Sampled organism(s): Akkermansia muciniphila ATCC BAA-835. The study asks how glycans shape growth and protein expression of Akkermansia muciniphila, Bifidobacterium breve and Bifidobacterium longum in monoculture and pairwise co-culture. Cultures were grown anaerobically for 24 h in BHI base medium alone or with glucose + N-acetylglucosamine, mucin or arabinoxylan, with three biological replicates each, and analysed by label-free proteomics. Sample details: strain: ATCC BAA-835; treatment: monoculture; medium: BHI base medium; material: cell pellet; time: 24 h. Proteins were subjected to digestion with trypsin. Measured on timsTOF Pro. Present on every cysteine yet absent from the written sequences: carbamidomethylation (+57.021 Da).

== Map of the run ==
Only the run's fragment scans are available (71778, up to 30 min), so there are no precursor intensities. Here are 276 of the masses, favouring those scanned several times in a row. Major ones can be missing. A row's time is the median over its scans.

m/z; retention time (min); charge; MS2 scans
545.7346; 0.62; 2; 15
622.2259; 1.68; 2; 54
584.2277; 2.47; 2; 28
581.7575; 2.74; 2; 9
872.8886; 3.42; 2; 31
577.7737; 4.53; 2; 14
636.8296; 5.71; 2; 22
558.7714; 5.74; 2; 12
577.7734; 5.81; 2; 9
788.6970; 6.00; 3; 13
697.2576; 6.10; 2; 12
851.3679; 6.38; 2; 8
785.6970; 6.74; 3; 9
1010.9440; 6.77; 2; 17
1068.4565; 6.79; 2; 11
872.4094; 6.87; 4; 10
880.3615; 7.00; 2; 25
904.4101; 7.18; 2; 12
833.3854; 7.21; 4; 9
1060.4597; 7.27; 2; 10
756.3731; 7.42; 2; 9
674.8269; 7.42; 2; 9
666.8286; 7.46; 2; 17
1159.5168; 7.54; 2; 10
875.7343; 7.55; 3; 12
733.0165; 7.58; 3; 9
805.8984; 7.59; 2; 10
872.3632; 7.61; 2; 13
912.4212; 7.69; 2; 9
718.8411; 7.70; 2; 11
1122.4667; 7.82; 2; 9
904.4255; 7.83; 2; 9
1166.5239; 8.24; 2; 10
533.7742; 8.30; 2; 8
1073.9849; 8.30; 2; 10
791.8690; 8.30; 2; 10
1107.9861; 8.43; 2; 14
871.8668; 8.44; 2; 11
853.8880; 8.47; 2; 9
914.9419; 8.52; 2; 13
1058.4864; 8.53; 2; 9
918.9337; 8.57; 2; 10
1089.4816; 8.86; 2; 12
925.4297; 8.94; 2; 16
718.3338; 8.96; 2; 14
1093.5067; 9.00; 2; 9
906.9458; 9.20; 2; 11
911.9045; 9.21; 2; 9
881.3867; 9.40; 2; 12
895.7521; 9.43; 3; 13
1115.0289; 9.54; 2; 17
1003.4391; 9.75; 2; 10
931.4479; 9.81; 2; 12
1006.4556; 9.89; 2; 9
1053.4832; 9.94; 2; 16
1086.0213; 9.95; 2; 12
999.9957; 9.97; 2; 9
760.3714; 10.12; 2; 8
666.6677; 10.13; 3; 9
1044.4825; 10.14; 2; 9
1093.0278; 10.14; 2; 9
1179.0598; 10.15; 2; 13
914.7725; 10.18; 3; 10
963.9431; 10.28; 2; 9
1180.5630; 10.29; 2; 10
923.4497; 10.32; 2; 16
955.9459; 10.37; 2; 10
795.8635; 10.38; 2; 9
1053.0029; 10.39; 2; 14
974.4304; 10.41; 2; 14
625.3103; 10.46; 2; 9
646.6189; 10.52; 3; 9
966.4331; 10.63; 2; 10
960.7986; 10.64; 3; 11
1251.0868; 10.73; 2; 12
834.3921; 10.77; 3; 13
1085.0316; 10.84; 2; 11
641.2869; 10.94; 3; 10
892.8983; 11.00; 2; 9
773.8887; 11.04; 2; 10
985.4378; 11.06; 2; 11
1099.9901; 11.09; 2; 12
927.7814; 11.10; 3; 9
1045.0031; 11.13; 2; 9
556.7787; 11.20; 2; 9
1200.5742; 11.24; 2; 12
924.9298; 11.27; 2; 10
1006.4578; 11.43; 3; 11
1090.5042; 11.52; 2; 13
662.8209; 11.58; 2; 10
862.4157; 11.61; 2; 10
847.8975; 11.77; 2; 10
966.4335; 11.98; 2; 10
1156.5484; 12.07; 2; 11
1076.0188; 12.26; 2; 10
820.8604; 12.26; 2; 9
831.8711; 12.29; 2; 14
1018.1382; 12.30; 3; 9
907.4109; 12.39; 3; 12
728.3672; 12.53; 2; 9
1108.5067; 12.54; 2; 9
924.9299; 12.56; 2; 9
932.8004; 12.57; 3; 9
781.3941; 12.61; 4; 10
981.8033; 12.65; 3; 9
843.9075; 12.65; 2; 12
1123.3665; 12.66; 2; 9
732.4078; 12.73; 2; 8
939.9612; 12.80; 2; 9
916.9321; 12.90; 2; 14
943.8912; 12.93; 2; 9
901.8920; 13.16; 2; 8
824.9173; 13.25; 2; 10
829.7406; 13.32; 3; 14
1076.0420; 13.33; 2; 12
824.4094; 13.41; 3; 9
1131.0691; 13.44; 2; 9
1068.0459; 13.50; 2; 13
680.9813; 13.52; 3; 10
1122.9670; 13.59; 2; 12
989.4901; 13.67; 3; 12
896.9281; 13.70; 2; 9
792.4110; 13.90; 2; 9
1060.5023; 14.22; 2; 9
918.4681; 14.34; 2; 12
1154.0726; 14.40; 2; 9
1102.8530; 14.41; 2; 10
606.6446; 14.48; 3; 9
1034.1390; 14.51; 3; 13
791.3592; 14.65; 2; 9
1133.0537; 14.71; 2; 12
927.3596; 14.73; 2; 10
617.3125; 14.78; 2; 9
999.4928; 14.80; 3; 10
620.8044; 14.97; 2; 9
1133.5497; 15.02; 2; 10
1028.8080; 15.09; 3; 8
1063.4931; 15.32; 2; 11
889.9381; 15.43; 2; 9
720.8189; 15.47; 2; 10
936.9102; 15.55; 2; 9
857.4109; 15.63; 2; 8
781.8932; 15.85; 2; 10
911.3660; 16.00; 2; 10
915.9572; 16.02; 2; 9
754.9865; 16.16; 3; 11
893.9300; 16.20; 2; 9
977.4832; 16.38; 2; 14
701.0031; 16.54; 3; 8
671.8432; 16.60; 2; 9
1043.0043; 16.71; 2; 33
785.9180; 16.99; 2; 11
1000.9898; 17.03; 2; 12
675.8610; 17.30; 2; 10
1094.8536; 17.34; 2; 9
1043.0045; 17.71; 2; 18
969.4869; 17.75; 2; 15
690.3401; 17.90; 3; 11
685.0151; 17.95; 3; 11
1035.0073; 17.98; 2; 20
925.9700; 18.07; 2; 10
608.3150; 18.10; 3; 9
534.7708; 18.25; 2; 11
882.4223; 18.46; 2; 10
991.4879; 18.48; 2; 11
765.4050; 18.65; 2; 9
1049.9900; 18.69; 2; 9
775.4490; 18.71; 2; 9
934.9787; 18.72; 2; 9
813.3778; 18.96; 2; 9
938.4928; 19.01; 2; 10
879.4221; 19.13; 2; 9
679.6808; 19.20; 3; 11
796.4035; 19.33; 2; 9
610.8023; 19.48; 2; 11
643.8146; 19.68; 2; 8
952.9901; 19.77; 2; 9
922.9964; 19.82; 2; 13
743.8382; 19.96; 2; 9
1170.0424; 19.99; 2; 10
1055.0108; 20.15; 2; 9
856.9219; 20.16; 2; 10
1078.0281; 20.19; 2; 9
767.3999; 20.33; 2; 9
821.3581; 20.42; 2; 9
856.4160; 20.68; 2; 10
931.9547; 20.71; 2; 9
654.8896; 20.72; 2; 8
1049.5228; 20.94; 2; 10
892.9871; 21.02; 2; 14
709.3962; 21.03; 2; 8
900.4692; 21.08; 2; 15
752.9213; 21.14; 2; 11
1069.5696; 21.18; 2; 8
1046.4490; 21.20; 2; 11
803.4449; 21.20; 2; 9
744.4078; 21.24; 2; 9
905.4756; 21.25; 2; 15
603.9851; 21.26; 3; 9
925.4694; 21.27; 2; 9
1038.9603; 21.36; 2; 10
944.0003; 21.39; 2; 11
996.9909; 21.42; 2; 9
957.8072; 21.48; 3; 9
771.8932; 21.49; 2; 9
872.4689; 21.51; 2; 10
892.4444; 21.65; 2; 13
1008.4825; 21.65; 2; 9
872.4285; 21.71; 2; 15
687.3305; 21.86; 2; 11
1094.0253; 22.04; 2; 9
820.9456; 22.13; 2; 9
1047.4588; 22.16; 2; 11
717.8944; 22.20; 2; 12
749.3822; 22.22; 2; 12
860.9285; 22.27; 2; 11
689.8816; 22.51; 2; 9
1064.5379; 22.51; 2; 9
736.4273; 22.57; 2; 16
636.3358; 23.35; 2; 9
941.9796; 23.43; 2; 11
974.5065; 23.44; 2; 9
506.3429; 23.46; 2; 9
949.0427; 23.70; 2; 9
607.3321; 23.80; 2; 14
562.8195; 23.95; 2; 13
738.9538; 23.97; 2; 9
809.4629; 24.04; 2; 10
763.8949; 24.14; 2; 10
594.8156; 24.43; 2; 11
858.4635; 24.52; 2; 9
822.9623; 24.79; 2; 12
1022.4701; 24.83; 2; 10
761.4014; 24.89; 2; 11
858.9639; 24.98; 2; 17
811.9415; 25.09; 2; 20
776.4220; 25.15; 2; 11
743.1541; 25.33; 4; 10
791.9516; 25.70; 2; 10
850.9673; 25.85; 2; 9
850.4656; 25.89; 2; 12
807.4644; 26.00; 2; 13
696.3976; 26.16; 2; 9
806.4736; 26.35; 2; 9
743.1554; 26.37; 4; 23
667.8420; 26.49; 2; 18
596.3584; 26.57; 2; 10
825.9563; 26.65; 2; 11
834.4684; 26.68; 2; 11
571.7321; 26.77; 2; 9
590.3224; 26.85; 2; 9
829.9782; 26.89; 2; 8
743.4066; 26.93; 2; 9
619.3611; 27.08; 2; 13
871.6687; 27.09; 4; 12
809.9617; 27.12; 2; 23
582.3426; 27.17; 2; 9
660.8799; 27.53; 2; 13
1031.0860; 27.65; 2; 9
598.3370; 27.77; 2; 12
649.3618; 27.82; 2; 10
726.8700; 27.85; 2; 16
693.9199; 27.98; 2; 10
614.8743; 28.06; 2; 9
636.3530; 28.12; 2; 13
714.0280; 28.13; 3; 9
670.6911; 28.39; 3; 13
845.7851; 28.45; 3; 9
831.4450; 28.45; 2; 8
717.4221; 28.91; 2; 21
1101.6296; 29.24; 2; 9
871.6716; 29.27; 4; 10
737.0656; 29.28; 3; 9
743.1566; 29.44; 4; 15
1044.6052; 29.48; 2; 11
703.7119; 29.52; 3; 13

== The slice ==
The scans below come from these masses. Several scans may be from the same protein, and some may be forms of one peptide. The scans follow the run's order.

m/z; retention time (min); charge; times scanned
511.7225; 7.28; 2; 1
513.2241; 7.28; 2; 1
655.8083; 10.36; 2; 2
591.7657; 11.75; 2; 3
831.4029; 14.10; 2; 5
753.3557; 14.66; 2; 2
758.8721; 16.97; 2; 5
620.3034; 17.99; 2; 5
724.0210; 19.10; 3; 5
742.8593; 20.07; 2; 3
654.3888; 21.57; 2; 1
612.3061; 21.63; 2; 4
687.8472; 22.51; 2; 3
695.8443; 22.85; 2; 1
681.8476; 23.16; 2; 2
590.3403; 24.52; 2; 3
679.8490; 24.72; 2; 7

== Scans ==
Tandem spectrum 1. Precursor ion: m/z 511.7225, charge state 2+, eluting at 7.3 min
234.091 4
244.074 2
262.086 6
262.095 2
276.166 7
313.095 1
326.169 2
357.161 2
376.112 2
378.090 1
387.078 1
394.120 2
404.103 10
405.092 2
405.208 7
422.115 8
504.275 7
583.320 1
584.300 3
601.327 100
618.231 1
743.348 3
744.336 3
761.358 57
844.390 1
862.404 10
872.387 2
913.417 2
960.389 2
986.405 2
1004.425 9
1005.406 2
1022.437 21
Suggested sequence: CTCPVETR - confident, 99%
Protein: Xaa-Pro aminopeptidase (Amuc_1106, B2UR47)
Peak labels: 276.17 = y2+ | 405.21 = y3+ | 504.28 = y4+ | 601.33 = y5+ | 761.36 = y6+ | 862.40 = y7+ | 262.09 = b2+ | 422.12 = b3+ | 618.23 = b5+ | 583.32 = y5-H2O+ | 584.30 = y5-NH3+ | 743.35 = y6-H2O+ | 744.34 = y6-NH3+ | 844.39 = y7-H2O+ | 244.07 = b2-H2O+ | 404.10 = b3-H2O+ | 234.09 = a2+ | 394.12 = a3+ | 1022.44 = precursor+ | 326.17 = int(PVE)

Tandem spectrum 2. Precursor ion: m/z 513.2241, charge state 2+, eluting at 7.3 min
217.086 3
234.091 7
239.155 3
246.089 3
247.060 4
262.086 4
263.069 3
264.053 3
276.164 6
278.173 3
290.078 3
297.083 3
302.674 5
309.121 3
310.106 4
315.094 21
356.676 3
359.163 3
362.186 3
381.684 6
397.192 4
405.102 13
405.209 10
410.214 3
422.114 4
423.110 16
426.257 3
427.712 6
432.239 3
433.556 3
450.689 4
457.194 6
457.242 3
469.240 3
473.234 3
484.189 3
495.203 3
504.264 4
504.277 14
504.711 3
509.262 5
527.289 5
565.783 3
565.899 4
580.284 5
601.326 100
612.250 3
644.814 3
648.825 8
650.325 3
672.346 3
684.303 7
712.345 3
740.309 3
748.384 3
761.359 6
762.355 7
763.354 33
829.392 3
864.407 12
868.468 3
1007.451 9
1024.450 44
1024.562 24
Suggested sequence: CTCPVETR via the M+3 peak - confident, 98%
Protein: Xaa-Pro aminopeptidase (Amuc_1106, B2UR47)
Peak labels: 276.16 = y2+ | 405.21 = y3+ | 504.28 = y4+ | 601.33 = y5+ | 761.36 = y6+ | 262.09 = b2+ | 422.11 = b3+ | 234.09 = a2+

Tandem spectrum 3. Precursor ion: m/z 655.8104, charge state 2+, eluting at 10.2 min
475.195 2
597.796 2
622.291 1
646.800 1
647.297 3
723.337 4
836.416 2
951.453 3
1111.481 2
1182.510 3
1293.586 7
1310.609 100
Suggested sequence: KACDITNEGFR - confident, 99%
Protein: Xaa-Pro aminopeptidase (Amuc_1106, B2UR47)
Peak labels: 622.29 = y5+ | 723.34 = y6+ | 836.42 = y7+ | 951.45 = y8+ | 1111.48 = y9+ | 1182.51 = y10+ | 475.20 = b4+ | 646.80 = precursor-H2O++ | 647.30 = precursor-NH3++ | 1310.61 = precursor+

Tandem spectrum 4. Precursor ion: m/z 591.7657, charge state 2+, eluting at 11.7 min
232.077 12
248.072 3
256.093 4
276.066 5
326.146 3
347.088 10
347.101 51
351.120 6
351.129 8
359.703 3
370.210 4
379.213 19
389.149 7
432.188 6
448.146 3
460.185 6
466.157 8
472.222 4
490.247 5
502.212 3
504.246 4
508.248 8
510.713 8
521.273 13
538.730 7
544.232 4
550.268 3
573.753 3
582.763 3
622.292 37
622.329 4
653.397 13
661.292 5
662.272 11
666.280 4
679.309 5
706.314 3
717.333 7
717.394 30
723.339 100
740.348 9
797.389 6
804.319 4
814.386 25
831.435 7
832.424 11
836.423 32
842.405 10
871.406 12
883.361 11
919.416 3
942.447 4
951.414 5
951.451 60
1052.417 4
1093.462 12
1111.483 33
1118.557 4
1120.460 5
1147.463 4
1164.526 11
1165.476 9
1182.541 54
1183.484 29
Against scan 3, this peptide measures about 128.09 Da lighter. Shared peaks include scan 3's y5+, y6+, y7+, y8+ and y9+. Shifted by that mass: scan 3's b4+ to 347.10 (b3+ here).
Suggested sequence: ACDITNEGFR - confident, 99%
Protein: Xaa-Pro aminopeptidase (Amuc_1106, B2UR47)
Peak labels: 379.21 = y3+ | 508.25 = y4+ | 622.29 = y5+ | 723.34 = y6+ | 836.42 = y7+ | 951.45 = y8+ | 1111.48 = y9+ | 232.08 = b2+ | 347.10 = b3+ | 460.19 = b4+ | 804.32 = b7+ | 706.31 = y6-NH3+ | 1093.46 = y9-H2O+ | 432.19 = a4+ | 582.76 = precursor-H2O++ | 276.07 = int(CD) | 389.15 = int(CDI)

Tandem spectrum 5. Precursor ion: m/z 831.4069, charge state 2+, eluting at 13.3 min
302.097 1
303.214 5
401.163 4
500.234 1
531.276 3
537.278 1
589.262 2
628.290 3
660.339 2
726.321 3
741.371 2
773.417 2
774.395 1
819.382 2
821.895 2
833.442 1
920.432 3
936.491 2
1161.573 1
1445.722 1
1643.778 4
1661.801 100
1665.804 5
Suggested sequence: DTCVLHYIQNDKR - probable, 90%
Protein: Xaa-Pro aminopeptidase (Amuc_1106, B2UR47)
Peak labels: 303.21 = y2+ | 660.34 = y5+ | 773.42 = y6+ | 936.49 = y7+ | 537.28 = y8++ | 1445.72 = y11+ | 589.26 = b5+ | 726.32 = b6+ | 1661.80 = precursor+
Probable co-eluting peptide: VDDAVGALTSSNPSEAK/2 at m/z 830.90, with 401.16 = b4+ | 500.23 = b5+ | 531.28 = y5+ | 628.29 = b7+ | 741.37 = b8+ | 819.38 = y8+ | 920.43 = y9+ | 1161.57 = y12+

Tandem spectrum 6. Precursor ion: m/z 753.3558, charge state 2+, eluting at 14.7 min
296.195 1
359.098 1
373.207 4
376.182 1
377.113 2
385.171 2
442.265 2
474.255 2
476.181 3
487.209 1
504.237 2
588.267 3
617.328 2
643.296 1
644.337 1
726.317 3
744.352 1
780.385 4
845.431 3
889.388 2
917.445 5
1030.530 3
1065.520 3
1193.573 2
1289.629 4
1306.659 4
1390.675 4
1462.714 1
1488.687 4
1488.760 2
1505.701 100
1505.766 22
Compared with scan 5, this peptide measures about 156.10 Da lighter. Shared peaks include that scan's b6+. Moved by the same mass: scan 5's y5+ to 504.24 (y4+ here), y6+ to 617.33 (y5+ here), y7+ to 780.39 (y6+ here), y11+ to 1289.63 (y10+ here).
Suggested sequence: DTCVLHYIQNDK - confident, 99%
Protein: Xaa-Pro aminopeptidase (Amuc_1106, B2UR47)
Peak labels: 376.18 = y3+ | 504.24 = y4+ | 617.33 = y5+ | 780.39 = y6+ | 917.45 = y7+ | 1030.53 = y8+ | 1289.63 = y10+ | 1390.68 = y11+ | 377.11 = b3+ | 476.18 = b4+ | 726.32 = b6+ | 889.39 = b7+ | 487.21 = y4-NH3+ | 359.10 = b3-H2O+ | 744.35 = precursor-H2O++ | 1505.70 = precursor+
Probable co-eluting peptide: VTLQGYGNSLTPEK/2 at m/z 753.89, with 373.21 = y3+ | 442.27 = b4+ | 474.26 = y4+ | 845.43 = y8+ | 1065.52 = y10+ | 1193.57 = y11+ | 1306.66 = y12+

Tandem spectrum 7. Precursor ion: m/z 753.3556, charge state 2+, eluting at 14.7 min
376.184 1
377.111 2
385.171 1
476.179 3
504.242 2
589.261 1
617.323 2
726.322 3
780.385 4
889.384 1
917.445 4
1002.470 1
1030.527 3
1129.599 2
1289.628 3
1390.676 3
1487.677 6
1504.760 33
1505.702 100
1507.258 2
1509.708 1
The same precursor as scan 6 and at about the same time. Recurring here: scan 6's y3+, y4+, y5+, y6+, y7+, y8+, y10+ and y11+.
Suggested sequence: DTCVLHYIQNDK - confident, 99%
Protein: Xaa-Pro aminopeptidase (Amuc_1106, B2UR47)
Peak labels: 376.18 = y3+ | 504.24 = y4+ | 617.32 = y5+ | 780.39 = y6+ | 917.45 = y7+ | 1030.53 = y8+ | 1129.60 = y9+ | 1289.63 = y10+ | 1390.68 = y11+ | 377.11 = b3+ | 476.18 = b4+ | 589.26 = b5+ | 726.32 = b6+ | 889.38 = b7+ | 1002.47 = b8+ | 1505.70 = precursor+

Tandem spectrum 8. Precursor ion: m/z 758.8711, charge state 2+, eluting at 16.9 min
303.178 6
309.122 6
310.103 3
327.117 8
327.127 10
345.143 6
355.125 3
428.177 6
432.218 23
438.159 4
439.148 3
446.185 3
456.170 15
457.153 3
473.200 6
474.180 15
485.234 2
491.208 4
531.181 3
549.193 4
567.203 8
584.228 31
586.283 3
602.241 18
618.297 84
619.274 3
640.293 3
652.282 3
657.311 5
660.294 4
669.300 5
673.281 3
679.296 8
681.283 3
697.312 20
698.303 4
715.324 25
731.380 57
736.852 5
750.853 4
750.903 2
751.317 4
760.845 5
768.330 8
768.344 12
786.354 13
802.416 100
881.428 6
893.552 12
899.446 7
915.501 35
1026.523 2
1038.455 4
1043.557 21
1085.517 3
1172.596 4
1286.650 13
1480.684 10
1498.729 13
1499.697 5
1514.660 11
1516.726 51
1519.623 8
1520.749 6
Suggested sequence: ETNEQIAIWEGAR - confident, 99%
Protein: Xaa-Pro aminopeptidase (Amuc_1106, B2UR47)
Peak labels: 303.18 = y3+ | 432.22 = y4+ | 618.30 = y5+ | 731.38 = y6+ | 802.42 = y7+ | 915.50 = y8+ | 1043.56 = y9+ | 1172.60 = y10+ | 1286.65 = y11+ | 345.14 = b3+ | 474.18 = b4+ | 602.24 = b5+ | 715.32 = b6+ | 786.35 = b7+ | 899.45 = b8+ | 1085.52 = b9+ | 1026.52 = y9-NH3+ | 327.13 = b3-H2O+ | 456.17 = b4-H2O+ | 457.15 = b4-NH3+ | 584.23 = b5-H2O+ | 697.31 = b6-H2O+ | 698.30 = b6-NH3+ | 768.34 = b7-H2O+ | 881.43 = b8-H2O+ | 446.19 = a4+ | 1516.73 = precursor+ | 473.20 = int(TNEQ) | 485.23 = int(NEQI)

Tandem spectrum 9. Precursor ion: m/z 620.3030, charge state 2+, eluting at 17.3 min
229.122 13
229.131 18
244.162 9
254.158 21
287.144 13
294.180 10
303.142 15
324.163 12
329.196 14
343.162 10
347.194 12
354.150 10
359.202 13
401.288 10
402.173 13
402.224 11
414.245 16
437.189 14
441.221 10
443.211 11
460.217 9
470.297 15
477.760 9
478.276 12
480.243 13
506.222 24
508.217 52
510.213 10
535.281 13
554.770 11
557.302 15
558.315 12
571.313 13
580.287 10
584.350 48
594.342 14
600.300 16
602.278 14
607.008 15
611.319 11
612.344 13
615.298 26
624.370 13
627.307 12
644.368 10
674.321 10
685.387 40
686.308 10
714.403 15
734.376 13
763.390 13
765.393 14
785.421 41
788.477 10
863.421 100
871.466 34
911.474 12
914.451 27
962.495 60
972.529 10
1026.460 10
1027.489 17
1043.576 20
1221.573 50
Suggested sequence: NVYELLSDMR - possible, 40%; NVYEILADM[Oxidation]R - unlikely, 20%; none of these - possible, 40%
More than one sequence is compatible with the scan.
Peak labels (first sequence): 508.22 = y4+ | 734.38 = y6+ | 863.42 = y7+ | 506.22 = b4+ | 554.77 = y9-NH3++ | 602.28 = b5-NH3+

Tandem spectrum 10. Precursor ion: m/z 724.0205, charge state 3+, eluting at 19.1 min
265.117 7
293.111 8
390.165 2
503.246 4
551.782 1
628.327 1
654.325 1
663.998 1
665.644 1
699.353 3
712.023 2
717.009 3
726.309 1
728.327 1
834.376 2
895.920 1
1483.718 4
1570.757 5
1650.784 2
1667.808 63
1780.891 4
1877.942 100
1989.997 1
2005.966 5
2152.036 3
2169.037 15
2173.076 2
Suggested sequence: YEPLPSSFFAGNREELASR - probable, 90%
Protein: Xaa-Pro aminopeptidase (Amuc_1106, B2UR47)
Peak labels: 551.78 = y10++ | 1483.72 = y13+ | 1570.76 = y14+ | 1667.81 = y15+ | 1780.89 = y16+ | 1877.94 = y17+ | 293.11 = b2+ | 390.17 = b3+ | 503.25 = b4+ | 1650.78 = y15-NH3+ | 265.12 = a2+

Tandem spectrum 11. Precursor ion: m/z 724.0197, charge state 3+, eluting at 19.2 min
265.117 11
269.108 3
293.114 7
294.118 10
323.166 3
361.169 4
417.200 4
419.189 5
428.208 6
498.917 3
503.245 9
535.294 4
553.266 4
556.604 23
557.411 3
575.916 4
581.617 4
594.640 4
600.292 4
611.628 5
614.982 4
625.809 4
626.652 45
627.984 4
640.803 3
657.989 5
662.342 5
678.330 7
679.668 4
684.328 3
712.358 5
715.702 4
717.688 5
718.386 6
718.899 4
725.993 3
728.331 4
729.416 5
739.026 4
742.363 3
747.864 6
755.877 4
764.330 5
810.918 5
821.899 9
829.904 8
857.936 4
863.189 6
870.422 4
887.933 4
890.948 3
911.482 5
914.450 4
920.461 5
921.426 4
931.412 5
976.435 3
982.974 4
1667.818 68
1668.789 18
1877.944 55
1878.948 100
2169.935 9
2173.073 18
Same precursor as scan 10 and at about the same time. The peaks in common include scan 10's b2+, b4+, y15+ and y17+.
Suggested sequence: YEPLPSSFFAGNREELASR - probable, 90%
Protein: Xaa-Pro aminopeptidase (Amuc_1106, B2UR47)
Peak labels: 742.36 = y13++ | 1667.82 = y15+ | 890.95 = y16++ | 1877.94 = y17+ | 626.65 = y17+++ | 293.11 = b2+ | 503.25 = b4+ | 600.29 = b5+ | 921.43 = b8+ | 265.12 = a2+ | 419.19 = int(PSSF) | 1878.95 = y17+ isotope

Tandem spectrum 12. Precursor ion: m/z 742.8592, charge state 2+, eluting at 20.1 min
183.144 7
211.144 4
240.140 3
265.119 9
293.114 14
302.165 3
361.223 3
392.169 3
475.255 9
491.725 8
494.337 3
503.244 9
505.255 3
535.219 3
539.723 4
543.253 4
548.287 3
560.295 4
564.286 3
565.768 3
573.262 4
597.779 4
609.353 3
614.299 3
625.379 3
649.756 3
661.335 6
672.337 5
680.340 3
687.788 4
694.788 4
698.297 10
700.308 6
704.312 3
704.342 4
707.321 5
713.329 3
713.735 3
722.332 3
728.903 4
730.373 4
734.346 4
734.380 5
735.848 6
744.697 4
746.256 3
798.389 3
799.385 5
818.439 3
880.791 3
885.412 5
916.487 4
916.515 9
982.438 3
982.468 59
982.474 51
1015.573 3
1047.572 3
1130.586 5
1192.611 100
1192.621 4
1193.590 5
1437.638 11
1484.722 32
Compared with scan 11, the neutral mass is about 685.33 Da lighter. Recurring here: that scan's b2+ and b4+. Shifted by that mass, divided by the ion's charge: that scan's y15+ to 982.47 (y9+ here), y16++ to 548.29 (y10++ here), y17+ to 1192.61 (y11+ here).
Suggested sequence: YEPLPSSFFAGNR - confident, 99%
Protein: Xaa-Pro aminopeptidase (Amuc_1106, B2UR47)
Peak labels: 564.29 = y5+ | 798.39 = y7+ | 885.41 = y8+ | 982.47 = y9+ | 548.29 = y10++ | 1192.61 = y11+ | 661.34 = y12++ | 293.11 = b2+ | 503.24 = b4+ | 265.12 = a2+ | 475.26 = a4+ | 734.35 = precursor-NH3++ | 1484.72 = precursor+

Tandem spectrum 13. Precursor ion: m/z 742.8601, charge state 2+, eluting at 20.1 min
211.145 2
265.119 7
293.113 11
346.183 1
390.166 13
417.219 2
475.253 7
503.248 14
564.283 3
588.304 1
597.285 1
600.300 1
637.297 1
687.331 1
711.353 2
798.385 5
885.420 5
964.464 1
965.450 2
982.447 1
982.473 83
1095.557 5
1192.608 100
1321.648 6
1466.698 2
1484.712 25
The same precursor as scan 12 and at about the same time. Shared peaks include scan 12's b2+, b4+, y5+, y7+, y8+, y9+ and y11+.
Suggested sequence: YEPLPSSFFAGNR - confident, 99%
Protein: Xaa-Pro aminopeptidase (Amuc_1106, B2UR47)
Peak labels: 346.18 = y3+ | 417.22 = y4+ | 564.28 = y5+ | 711.35 = y6+ | 798.39 = y7+ | 885.42 = y8+ | 982.47 = y9+ | 1095.56 = y10+ | 1192.61 = y11+ | 1321.65 = y12+ | 293.11 = b2+ | 390.17 = b3+ | 503.25 = b4+ | 600.30 = b5+ | 687.33 = b6+ | 964.46 = y9-H2O+ | 965.45 = y9-NH3+ | 265.12 = a2+ | 475.25 = a4+ | 1484.71 = precursor+ | 211.15 = int(PL) | 637.30 = int(PSSFFA)

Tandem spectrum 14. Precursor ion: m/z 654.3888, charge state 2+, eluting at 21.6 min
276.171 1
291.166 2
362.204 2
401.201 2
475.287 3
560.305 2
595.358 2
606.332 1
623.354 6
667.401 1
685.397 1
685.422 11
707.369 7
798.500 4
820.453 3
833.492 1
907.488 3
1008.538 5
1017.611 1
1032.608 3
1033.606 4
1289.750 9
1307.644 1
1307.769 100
Suggested sequence: KFSFLPIIASGK - confident, 99%
Protein: Xaa-Pro aminopeptidase (Amuc_1106, B2UR47)
Peak labels: 291.17 = y3+ | 362.20 = y4+ | 475.29 = y5+ | 685.42 = y7+ | 798.50 = y8+ | 1032.61 = y10+ | 276.17 = b2+ | 623.35 = b5+ | 833.49 = b7+ | 1017.61 = b9+ | 606.33 = b5-NH3+ | 595.36 = a5+ | 1307.77 = precursor+

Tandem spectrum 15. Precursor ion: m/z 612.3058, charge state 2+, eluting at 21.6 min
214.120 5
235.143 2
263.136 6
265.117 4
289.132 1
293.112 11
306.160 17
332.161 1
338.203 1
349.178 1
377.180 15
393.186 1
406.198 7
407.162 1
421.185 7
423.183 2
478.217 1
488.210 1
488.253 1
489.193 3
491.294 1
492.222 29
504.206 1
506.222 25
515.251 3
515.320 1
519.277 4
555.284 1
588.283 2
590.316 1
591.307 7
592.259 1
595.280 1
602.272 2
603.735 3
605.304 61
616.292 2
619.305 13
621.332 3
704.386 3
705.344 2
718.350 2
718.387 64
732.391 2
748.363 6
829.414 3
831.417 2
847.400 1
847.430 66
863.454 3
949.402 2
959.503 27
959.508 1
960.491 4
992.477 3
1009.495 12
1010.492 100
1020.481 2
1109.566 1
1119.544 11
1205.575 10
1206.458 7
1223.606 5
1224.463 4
Suggested sequence: NVYEILADMR - confident, 99%
Protein: Xaa-Pro aminopeptidase (Amuc_1106, B2UR47)
Peak labels: 306.16 = y2+ | 421.19 = y3+ | 492.22 = y4+ | 605.30 = y5+ | 718.39 = y6+ | 847.43 = y7+ | 1010.49 = y8+ | 1109.57 = y9+ | 555.28 = y9++ | 214.12 = b2+ | 377.18 = b3+ | 506.22 = b4+ | 619.31 = b5+ | 732.39 = b6+ | 289.13 = y2-NH3+ | 588.28 = y5-NH3+ | 829.41 = y7-H2O+ | 992.48 = y8-H2O+ | 488.21 = b4-H2O+ | 489.19 = b4-NH3+ | 602.27 = b5-NH3+ | 591.31 = a5+ | 1223.61 = precursor+ | 235.14 = int(VY-CO) | 263.14 = int(VY) | 265.12 = int(YE-CO) | 293.11 = int(YE) | 406.20 = int(YEI) | 519.28 = int(YEIL)

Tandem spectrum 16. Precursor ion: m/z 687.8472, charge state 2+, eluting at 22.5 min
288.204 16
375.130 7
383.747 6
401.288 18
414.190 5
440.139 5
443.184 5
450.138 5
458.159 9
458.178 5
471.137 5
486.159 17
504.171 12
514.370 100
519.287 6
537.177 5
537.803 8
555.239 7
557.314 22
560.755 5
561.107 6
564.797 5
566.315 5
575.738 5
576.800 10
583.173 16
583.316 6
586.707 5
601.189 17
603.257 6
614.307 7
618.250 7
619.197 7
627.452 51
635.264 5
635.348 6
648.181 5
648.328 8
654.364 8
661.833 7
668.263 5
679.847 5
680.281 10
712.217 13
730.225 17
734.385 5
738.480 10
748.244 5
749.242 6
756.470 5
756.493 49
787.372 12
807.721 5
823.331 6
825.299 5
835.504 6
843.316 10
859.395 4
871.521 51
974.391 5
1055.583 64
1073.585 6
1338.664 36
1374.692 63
Suggested sequence: EDGW[Oxidation]DEILLLR - probable, 90%
Protein: Xaa-Pro aminopeptidase (Amuc_1106, B2UR47)
Peak labels: 288.20 = y2+ | 401.29 = y3+ | 514.37 = y4+ | 627.45 = y5+ | 756.49 = y6+ | 871.52 = y7+ | 1073.59 = y8+ | 504.17 = b4+ | 619.20 = b5+ | 748.24 = b6+ | 974.39 = b8+ | 738.48 = y6-H2O+ | 1055.58 = y8-H2O+ | 486.16 = b4-H2O+ | 601.19 = b5-H2O+ | 730.23 = b6-H2O+ | 843.32 = b7-H2O+ | 1374.69 = precursor+ | 375.13 = int(DGW[Oxidation])

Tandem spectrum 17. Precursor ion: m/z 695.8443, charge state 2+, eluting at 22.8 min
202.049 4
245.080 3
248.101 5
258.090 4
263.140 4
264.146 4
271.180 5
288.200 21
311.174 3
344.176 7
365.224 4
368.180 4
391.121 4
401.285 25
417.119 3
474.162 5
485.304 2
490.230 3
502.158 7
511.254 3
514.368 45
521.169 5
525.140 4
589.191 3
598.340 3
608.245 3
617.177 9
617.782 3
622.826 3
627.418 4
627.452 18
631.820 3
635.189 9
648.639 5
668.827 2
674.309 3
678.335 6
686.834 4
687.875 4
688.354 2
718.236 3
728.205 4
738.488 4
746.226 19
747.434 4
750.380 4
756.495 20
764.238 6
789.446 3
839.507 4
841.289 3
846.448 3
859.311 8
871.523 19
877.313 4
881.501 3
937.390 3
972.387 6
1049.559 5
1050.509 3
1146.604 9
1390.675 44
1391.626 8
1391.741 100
Relative to scan 16, this peptide measures about 15.99 Da heavier. Shared peaks include scan 16's y2+, y3+, y4+, y5+, y6+ and y7+. Shifted by that mass: scan 16's b5+ to 635.19, b6+ to 764.24.
Suggested sequence: EDGW[Dioxidation]DEILLLR - probable, 90%
Protein: Xaa-Pro aminopeptidase (Amuc_1106, B2UR47)
Peak labels: 288.20 = y2+ | 401.29 = y3+ | 514.37 = y4+ | 627.45 = y5+ | 756.50 = y6+ | 871.52 = y7+ | 1146.60 = y9+ | 245.08 = b2+ | 635.19 = b5+ | 764.24 = b6+ | 877.31 = b7+ | 271.18 = y2-NH3+ | 738.49 = y6-H2O+ | 502.16 = b4-H2O+ | 617.18 = b5-H2O+ | 746.23 = b6-H2O+ | 859.31 = b7-H2O+ | 972.39 = b8-H2O+ | 686.83 = precursor-H2O++ | 1390.68 = precursor+ | 391.12 = int(DGW[Dioxidation])

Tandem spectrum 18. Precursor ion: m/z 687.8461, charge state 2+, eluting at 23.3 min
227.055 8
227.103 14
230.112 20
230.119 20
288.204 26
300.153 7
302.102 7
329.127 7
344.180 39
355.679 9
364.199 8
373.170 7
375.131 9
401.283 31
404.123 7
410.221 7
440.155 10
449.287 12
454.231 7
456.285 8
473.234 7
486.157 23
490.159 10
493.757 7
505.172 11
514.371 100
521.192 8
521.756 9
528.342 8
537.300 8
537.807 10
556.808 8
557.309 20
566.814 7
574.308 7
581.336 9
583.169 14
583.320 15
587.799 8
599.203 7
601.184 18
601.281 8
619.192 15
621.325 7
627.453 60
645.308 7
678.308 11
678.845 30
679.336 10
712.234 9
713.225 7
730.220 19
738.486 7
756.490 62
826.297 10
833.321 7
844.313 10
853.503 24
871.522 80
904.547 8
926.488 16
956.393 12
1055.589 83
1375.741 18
Same precursor as scan 16. Shared peaks include that scan's b5+, y2+, y3+, y4+, y5+, y6+ and y7+.
Suggested sequence: EDGW[Oxidation]DEILLLR - probable, 90%
Protein: Xaa-Pro aminopeptidase (Amuc_1106, B2UR47)
Peak labels: 288.20 = y2+ | 401.28 = y3+ | 514.37 = y4+ | 627.45 = y5+ | 756.49 = y6+ | 871.52 = y7+ | 537.30 = y8++ | 302.10 = b3+ | 619.19 = b5+ | 738.49 = y6-H2O+ | 853.50 = y7-H2O+ | 1055.59 = y8-H2O+ | 556.81 = y9-H2O++ | 557.31 = y9-NH3++ | 486.16 = b4-H2O+ | 601.18 = b5-H2O+ | 730.22 = b6-H2O+ | 956.39 = b8-H2O+ | 678.85 = precursor-H2O++ | 679.34 = precursor-NH3++ | 375.13 = int(DGW[Oxidation])

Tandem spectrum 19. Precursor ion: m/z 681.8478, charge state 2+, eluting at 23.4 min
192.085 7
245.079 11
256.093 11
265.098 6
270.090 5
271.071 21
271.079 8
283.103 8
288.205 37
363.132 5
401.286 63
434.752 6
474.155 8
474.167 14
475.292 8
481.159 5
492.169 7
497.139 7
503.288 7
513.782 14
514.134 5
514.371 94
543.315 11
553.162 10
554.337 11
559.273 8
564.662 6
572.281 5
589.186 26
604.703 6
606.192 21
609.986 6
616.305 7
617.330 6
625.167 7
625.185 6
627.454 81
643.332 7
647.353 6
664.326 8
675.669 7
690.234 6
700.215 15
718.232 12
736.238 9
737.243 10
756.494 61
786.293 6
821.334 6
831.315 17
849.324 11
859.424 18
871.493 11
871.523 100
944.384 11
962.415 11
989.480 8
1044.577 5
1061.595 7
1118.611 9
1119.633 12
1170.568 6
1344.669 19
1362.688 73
Relative to scan 18, this peptide measures about 12.00 Da lighter. Recurring here: scan 18's y2+, y3+, y4+, y5+, y6+ and y7+.
Suggested sequence: EDGW[Trp->Kynurenin]DEILLLR - probable, 90%
Protein: Xaa-Pro aminopeptidase (Amuc_1106, B2UR47)
Peak labels: 288.21 = y2+ | 401.29 = y3+ | 514.37 = y4+ | 627.45 = y5+ | 756.49 = y6+ | 871.52 = y7+ | 1061.60 = y8+ | 1118.61 = y9+ | 617.33 = y10++ | 245.08 = b2+ | 492.17 = b4+ | 736.24 = b6+ | 849.32 = b7+ | 962.42 = b8+ | 1044.58 = y8-NH3+ | 474.17 = b4-H2O+ | 589.19 = b5-H2O+ | 718.23 = b6-H2O+ | 831.32 = b7-H2O+ | 944.38 = b8-H2O+ | 1170.57 = b10-H2O+ | 821.33 = a7+ | 1362.69 = precursor+ | 363.13 = int(DGW[Trp->Kynurenin])

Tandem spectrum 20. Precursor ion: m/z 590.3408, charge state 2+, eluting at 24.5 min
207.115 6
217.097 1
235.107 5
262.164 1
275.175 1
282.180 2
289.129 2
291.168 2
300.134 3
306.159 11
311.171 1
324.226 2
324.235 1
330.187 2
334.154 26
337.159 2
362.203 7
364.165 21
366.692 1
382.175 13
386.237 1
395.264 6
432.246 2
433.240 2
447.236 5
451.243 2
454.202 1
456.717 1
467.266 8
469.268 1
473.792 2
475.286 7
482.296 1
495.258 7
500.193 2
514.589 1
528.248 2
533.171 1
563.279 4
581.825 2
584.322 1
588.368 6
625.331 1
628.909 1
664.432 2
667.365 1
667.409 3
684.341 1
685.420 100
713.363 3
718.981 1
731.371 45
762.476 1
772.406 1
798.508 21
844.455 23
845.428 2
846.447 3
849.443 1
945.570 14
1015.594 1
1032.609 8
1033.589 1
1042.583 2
Against scan 14, this peptide measures about 128.10 Da lighter. The peaks in common include that scan's y3+, y4+, y5+, y7+, y8+ and y10+. Shifted by that mass: scan 14's b5+ to 495.26 (b4+ here).
Suggested sequence: FSFLPIIASGK - confident, 99%
Protein: Xaa-Pro aminopeptidase (Amuc_1106, B2UR47)
Peak labels: 291.17 = y3+ | 362.20 = y4+ | 475.29 = y5+ | 588.37 = y6+ | 685.42 = y7+ | 798.51 = y8+ | 945.57 = y9+ | 1032.61 = y10+ | 235.11 = b2+ | 382.18 = b3+ | 495.26 = b4+ | 667.41 = y7-H2O+ | 217.10 = b2-H2O+ | 364.17 = b3-H2O+ | 207.12 = a2+ | 467.27 = a4+ | 581.83 = precursor-NH3++ | 324.23 = int(LPI) | 395.26 = int(PIIA) | 482.30 = int(PIIAS)
Probable co-eluting peptide: FWLPAMLDGK/2 at m/z 589.30, with 334.15 = b2+ | 432.25 = y4+ | 447.24 = b3+ | 731.37 = y7+ | 844.46 = y8+

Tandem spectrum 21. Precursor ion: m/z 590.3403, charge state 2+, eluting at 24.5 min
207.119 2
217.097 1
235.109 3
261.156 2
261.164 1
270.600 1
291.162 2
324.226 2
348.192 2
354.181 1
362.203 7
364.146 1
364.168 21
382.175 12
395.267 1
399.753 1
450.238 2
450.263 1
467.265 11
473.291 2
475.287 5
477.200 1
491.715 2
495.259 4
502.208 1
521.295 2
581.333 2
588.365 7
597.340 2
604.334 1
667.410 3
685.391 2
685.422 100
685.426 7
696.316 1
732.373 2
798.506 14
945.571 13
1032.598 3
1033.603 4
The same precursor as scan 20 and at about the same time. Recurring here: that scan's y3+, y4+, y5+, y6+, y7+, y8+, y9+ and y10+.
Suggested sequence: FSFLPIIASGK - confident, 99%
Protein: Xaa-Pro aminopeptidase (Amuc_1106, B2UR47)
Peak labels: 291.16 = y3+ | 362.20 = y4+ | 475.29 = y5+ | 588.37 = y6+ | 685.43 = y7+ | 798.51 = y8+ | 399.75 = y8++ | 945.57 = y9+ | 473.29 = y9++ | 1032.60 = y10+ | 235.11 = b2+ | 382.18 = b3+ | 495.26 = b4+ | 667.41 = y7-H2O+ | 217.10 = b2-H2O+ | 364.17 = b3-H2O+ | 354.18 = a3+ | 467.27 = a4+ | 581.33 = precursor-H2O++ | 324.23 = int(LPI) | 348.19 = int(SFL) | 395.27 = int(PIIA) | 1033.60 = y10+ isotope

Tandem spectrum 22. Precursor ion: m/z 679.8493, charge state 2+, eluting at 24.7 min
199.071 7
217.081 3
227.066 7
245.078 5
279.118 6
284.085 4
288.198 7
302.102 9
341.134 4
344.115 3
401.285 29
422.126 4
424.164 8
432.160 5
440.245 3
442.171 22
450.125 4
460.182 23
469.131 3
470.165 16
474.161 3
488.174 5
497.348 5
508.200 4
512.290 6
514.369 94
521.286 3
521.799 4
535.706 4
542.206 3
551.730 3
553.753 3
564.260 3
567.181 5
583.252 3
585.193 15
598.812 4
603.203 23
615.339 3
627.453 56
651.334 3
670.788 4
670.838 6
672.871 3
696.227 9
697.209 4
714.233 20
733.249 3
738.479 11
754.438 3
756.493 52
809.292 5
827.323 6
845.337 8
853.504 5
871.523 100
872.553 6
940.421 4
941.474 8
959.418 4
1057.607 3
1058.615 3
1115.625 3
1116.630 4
Relative to scan 19, this peptide measures about 4.00 Da lighter. Recurring here: that scan's b2+, y2+, y3+, y4+, y5+, y6+ and y7+. Shifted by that mass, divided by the ion's charge: scan 19's b4+ to 488.17, b7+ to 845.34, y8+ to 1057.61, y10++ to 615.34.
Suggested sequence: EDGWDEILLLR - confident, 99%
Protein: Xaa-Pro aminopeptidase (Amuc_1106, B2UR47)
Peak labels: 288.20 = y2+ | 401.29 = y3+ | 514.37 = y4+ | 627.45 = y5+ | 756.49 = y6+ | 871.52 = y7+ | 1057.61 = y8+ | 615.34 = y10++ | 245.08 = b2+ | 302.10 = b3+ | 488.17 = b4+ | 603.20 = b5+ | 845.34 = b7+ | 497.35 = y4-NH3+ | 738.48 = y6-H2O+ | 853.50 = y7-H2O+ | 227.07 = b2-H2O+ | 284.09 = b3-H2O+ | 470.17 = b4-H2O+ | 585.19 = b5-H2O+ | 714.23 = b6-H2O+ | 827.32 = b7-H2O+ | 940.42 = b8-H2O+ | 217.08 = a2+ | 460.18 = a4+ | 670.84 = precursor-H2O++ | 474.16 = int(DGWD) | 1058.62 = y8+ isotope

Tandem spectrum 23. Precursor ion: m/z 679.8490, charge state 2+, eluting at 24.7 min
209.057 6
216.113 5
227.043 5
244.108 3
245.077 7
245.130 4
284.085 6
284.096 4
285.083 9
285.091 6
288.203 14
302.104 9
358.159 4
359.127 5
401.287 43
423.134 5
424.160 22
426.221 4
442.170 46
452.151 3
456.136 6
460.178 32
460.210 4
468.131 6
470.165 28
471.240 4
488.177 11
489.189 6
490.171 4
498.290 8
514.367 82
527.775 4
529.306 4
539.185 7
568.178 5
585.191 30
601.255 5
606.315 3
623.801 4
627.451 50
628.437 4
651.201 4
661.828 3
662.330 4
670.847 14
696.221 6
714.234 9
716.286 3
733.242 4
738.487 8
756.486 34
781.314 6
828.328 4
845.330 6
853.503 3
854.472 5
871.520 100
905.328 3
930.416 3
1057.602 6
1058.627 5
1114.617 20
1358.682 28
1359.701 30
The same precursor as scan 22 and at about the same time. Recurring here: scan 22's b7+, y2+, y3+, y4+, y5+, y6+, y7+ and y8+.
Suggested sequence: EDGWDEILLLR - confident, 99%
Protein: Xaa-Pro aminopeptidase (Amuc_1106, B2UR47)
Peak labels: 288.20 = y2+ | 401.29 = y3+ | 514.37 = y4+ | 627.45 = y5+ | 756.49 = y6+ | 871.52 = y7+ | 1057.60 = y8+ | 529.31 = y8++ | 1114.62 = y9+ | 245.08 = b2+ | 488.18 = b4+ | 845.33 = b7+ | 738.49 = y6-H2O+ | 853.50 = y7-H2O+ | 606.32 = y10-H2O++ | 284.09 = b3-H2O+ | 470.17 = b4-H2O+ | 585.19 = b5-H2O+ | 714.23 = b6-H2O+ | 460.18 = a4+ | 670.85 = precursor-H2O++ | 216.11 = int(GW-CO) | 244.11 = int(GW) | 358.16 = int(DEI)

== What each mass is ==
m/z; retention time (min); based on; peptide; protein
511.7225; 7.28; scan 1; CTCPVETR; Xaa-Pro aminopeptidase (B2UR47)
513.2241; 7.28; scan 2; CTCPVETR via the M+3 peak; Xaa-Pro aminopeptidase (B2UR47)
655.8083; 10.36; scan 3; KACDITNEGFR; Xaa-Pro aminopeptidase (B2UR47)
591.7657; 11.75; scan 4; ACDITNEGFR; Xaa-Pro aminopeptidase (B2UR47)
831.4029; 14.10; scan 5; DTCVLHYIQNDKR; Xaa-Pro aminopeptidase (B2UR47)
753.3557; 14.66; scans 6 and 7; DTCVLHYIQNDK; Xaa-Pro aminopeptidase (B2UR47)
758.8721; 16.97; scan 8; ETNEQIAIWEGAR; Xaa-Pro aminopeptidase (B2UR47)
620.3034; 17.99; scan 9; NVYELLSDMR (only a guess); -
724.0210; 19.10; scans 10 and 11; YEPLPSSFFAGNREELASR; Xaa-Pro aminopeptidase (B2UR47)
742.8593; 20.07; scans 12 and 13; YEPLPSSFFAGNR; Xaa-Pro aminopeptidase (B2UR47)
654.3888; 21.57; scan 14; KFSFLPIIASGK; Xaa-Pro aminopeptidase (B2UR47)
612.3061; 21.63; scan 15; NVYEILADMR; Xaa-Pro aminopeptidase (B2UR47)
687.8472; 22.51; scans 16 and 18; EDGW[Oxidation]DEILLLR; Xaa-Pro aminopeptidase (B2UR47)
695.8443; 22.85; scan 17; EDGW[Dioxidation]DEILLLR; Xaa-Pro aminopeptidase (B2UR47)
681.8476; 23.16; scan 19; EDGW[Trp->Kynurenin]DEILLLR; Xaa-Pro aminopeptidase (B2UR47)
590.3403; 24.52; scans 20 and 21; FSFLPIIASGK; Xaa-Pro aminopeptidase (B2UR47)
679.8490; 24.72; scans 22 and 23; EDGWDEILLLR; Xaa-Pro aminopeptidase (B2UR47)

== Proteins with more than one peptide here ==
- Scans 1, 2, 3, 4, 5, 6, 7, 8, 10, 11, 12, 13, 14, 15, 16, 17, 18, 19, 20, 21, 22 and 23: 12 peptides of Xaa-Pro aminopeptidase (Amuc_1106, B2UR47). These scans cover residues 3-21, 71-94, 139-146, 165-174, 187-197 and 227-251 of its 427 residues.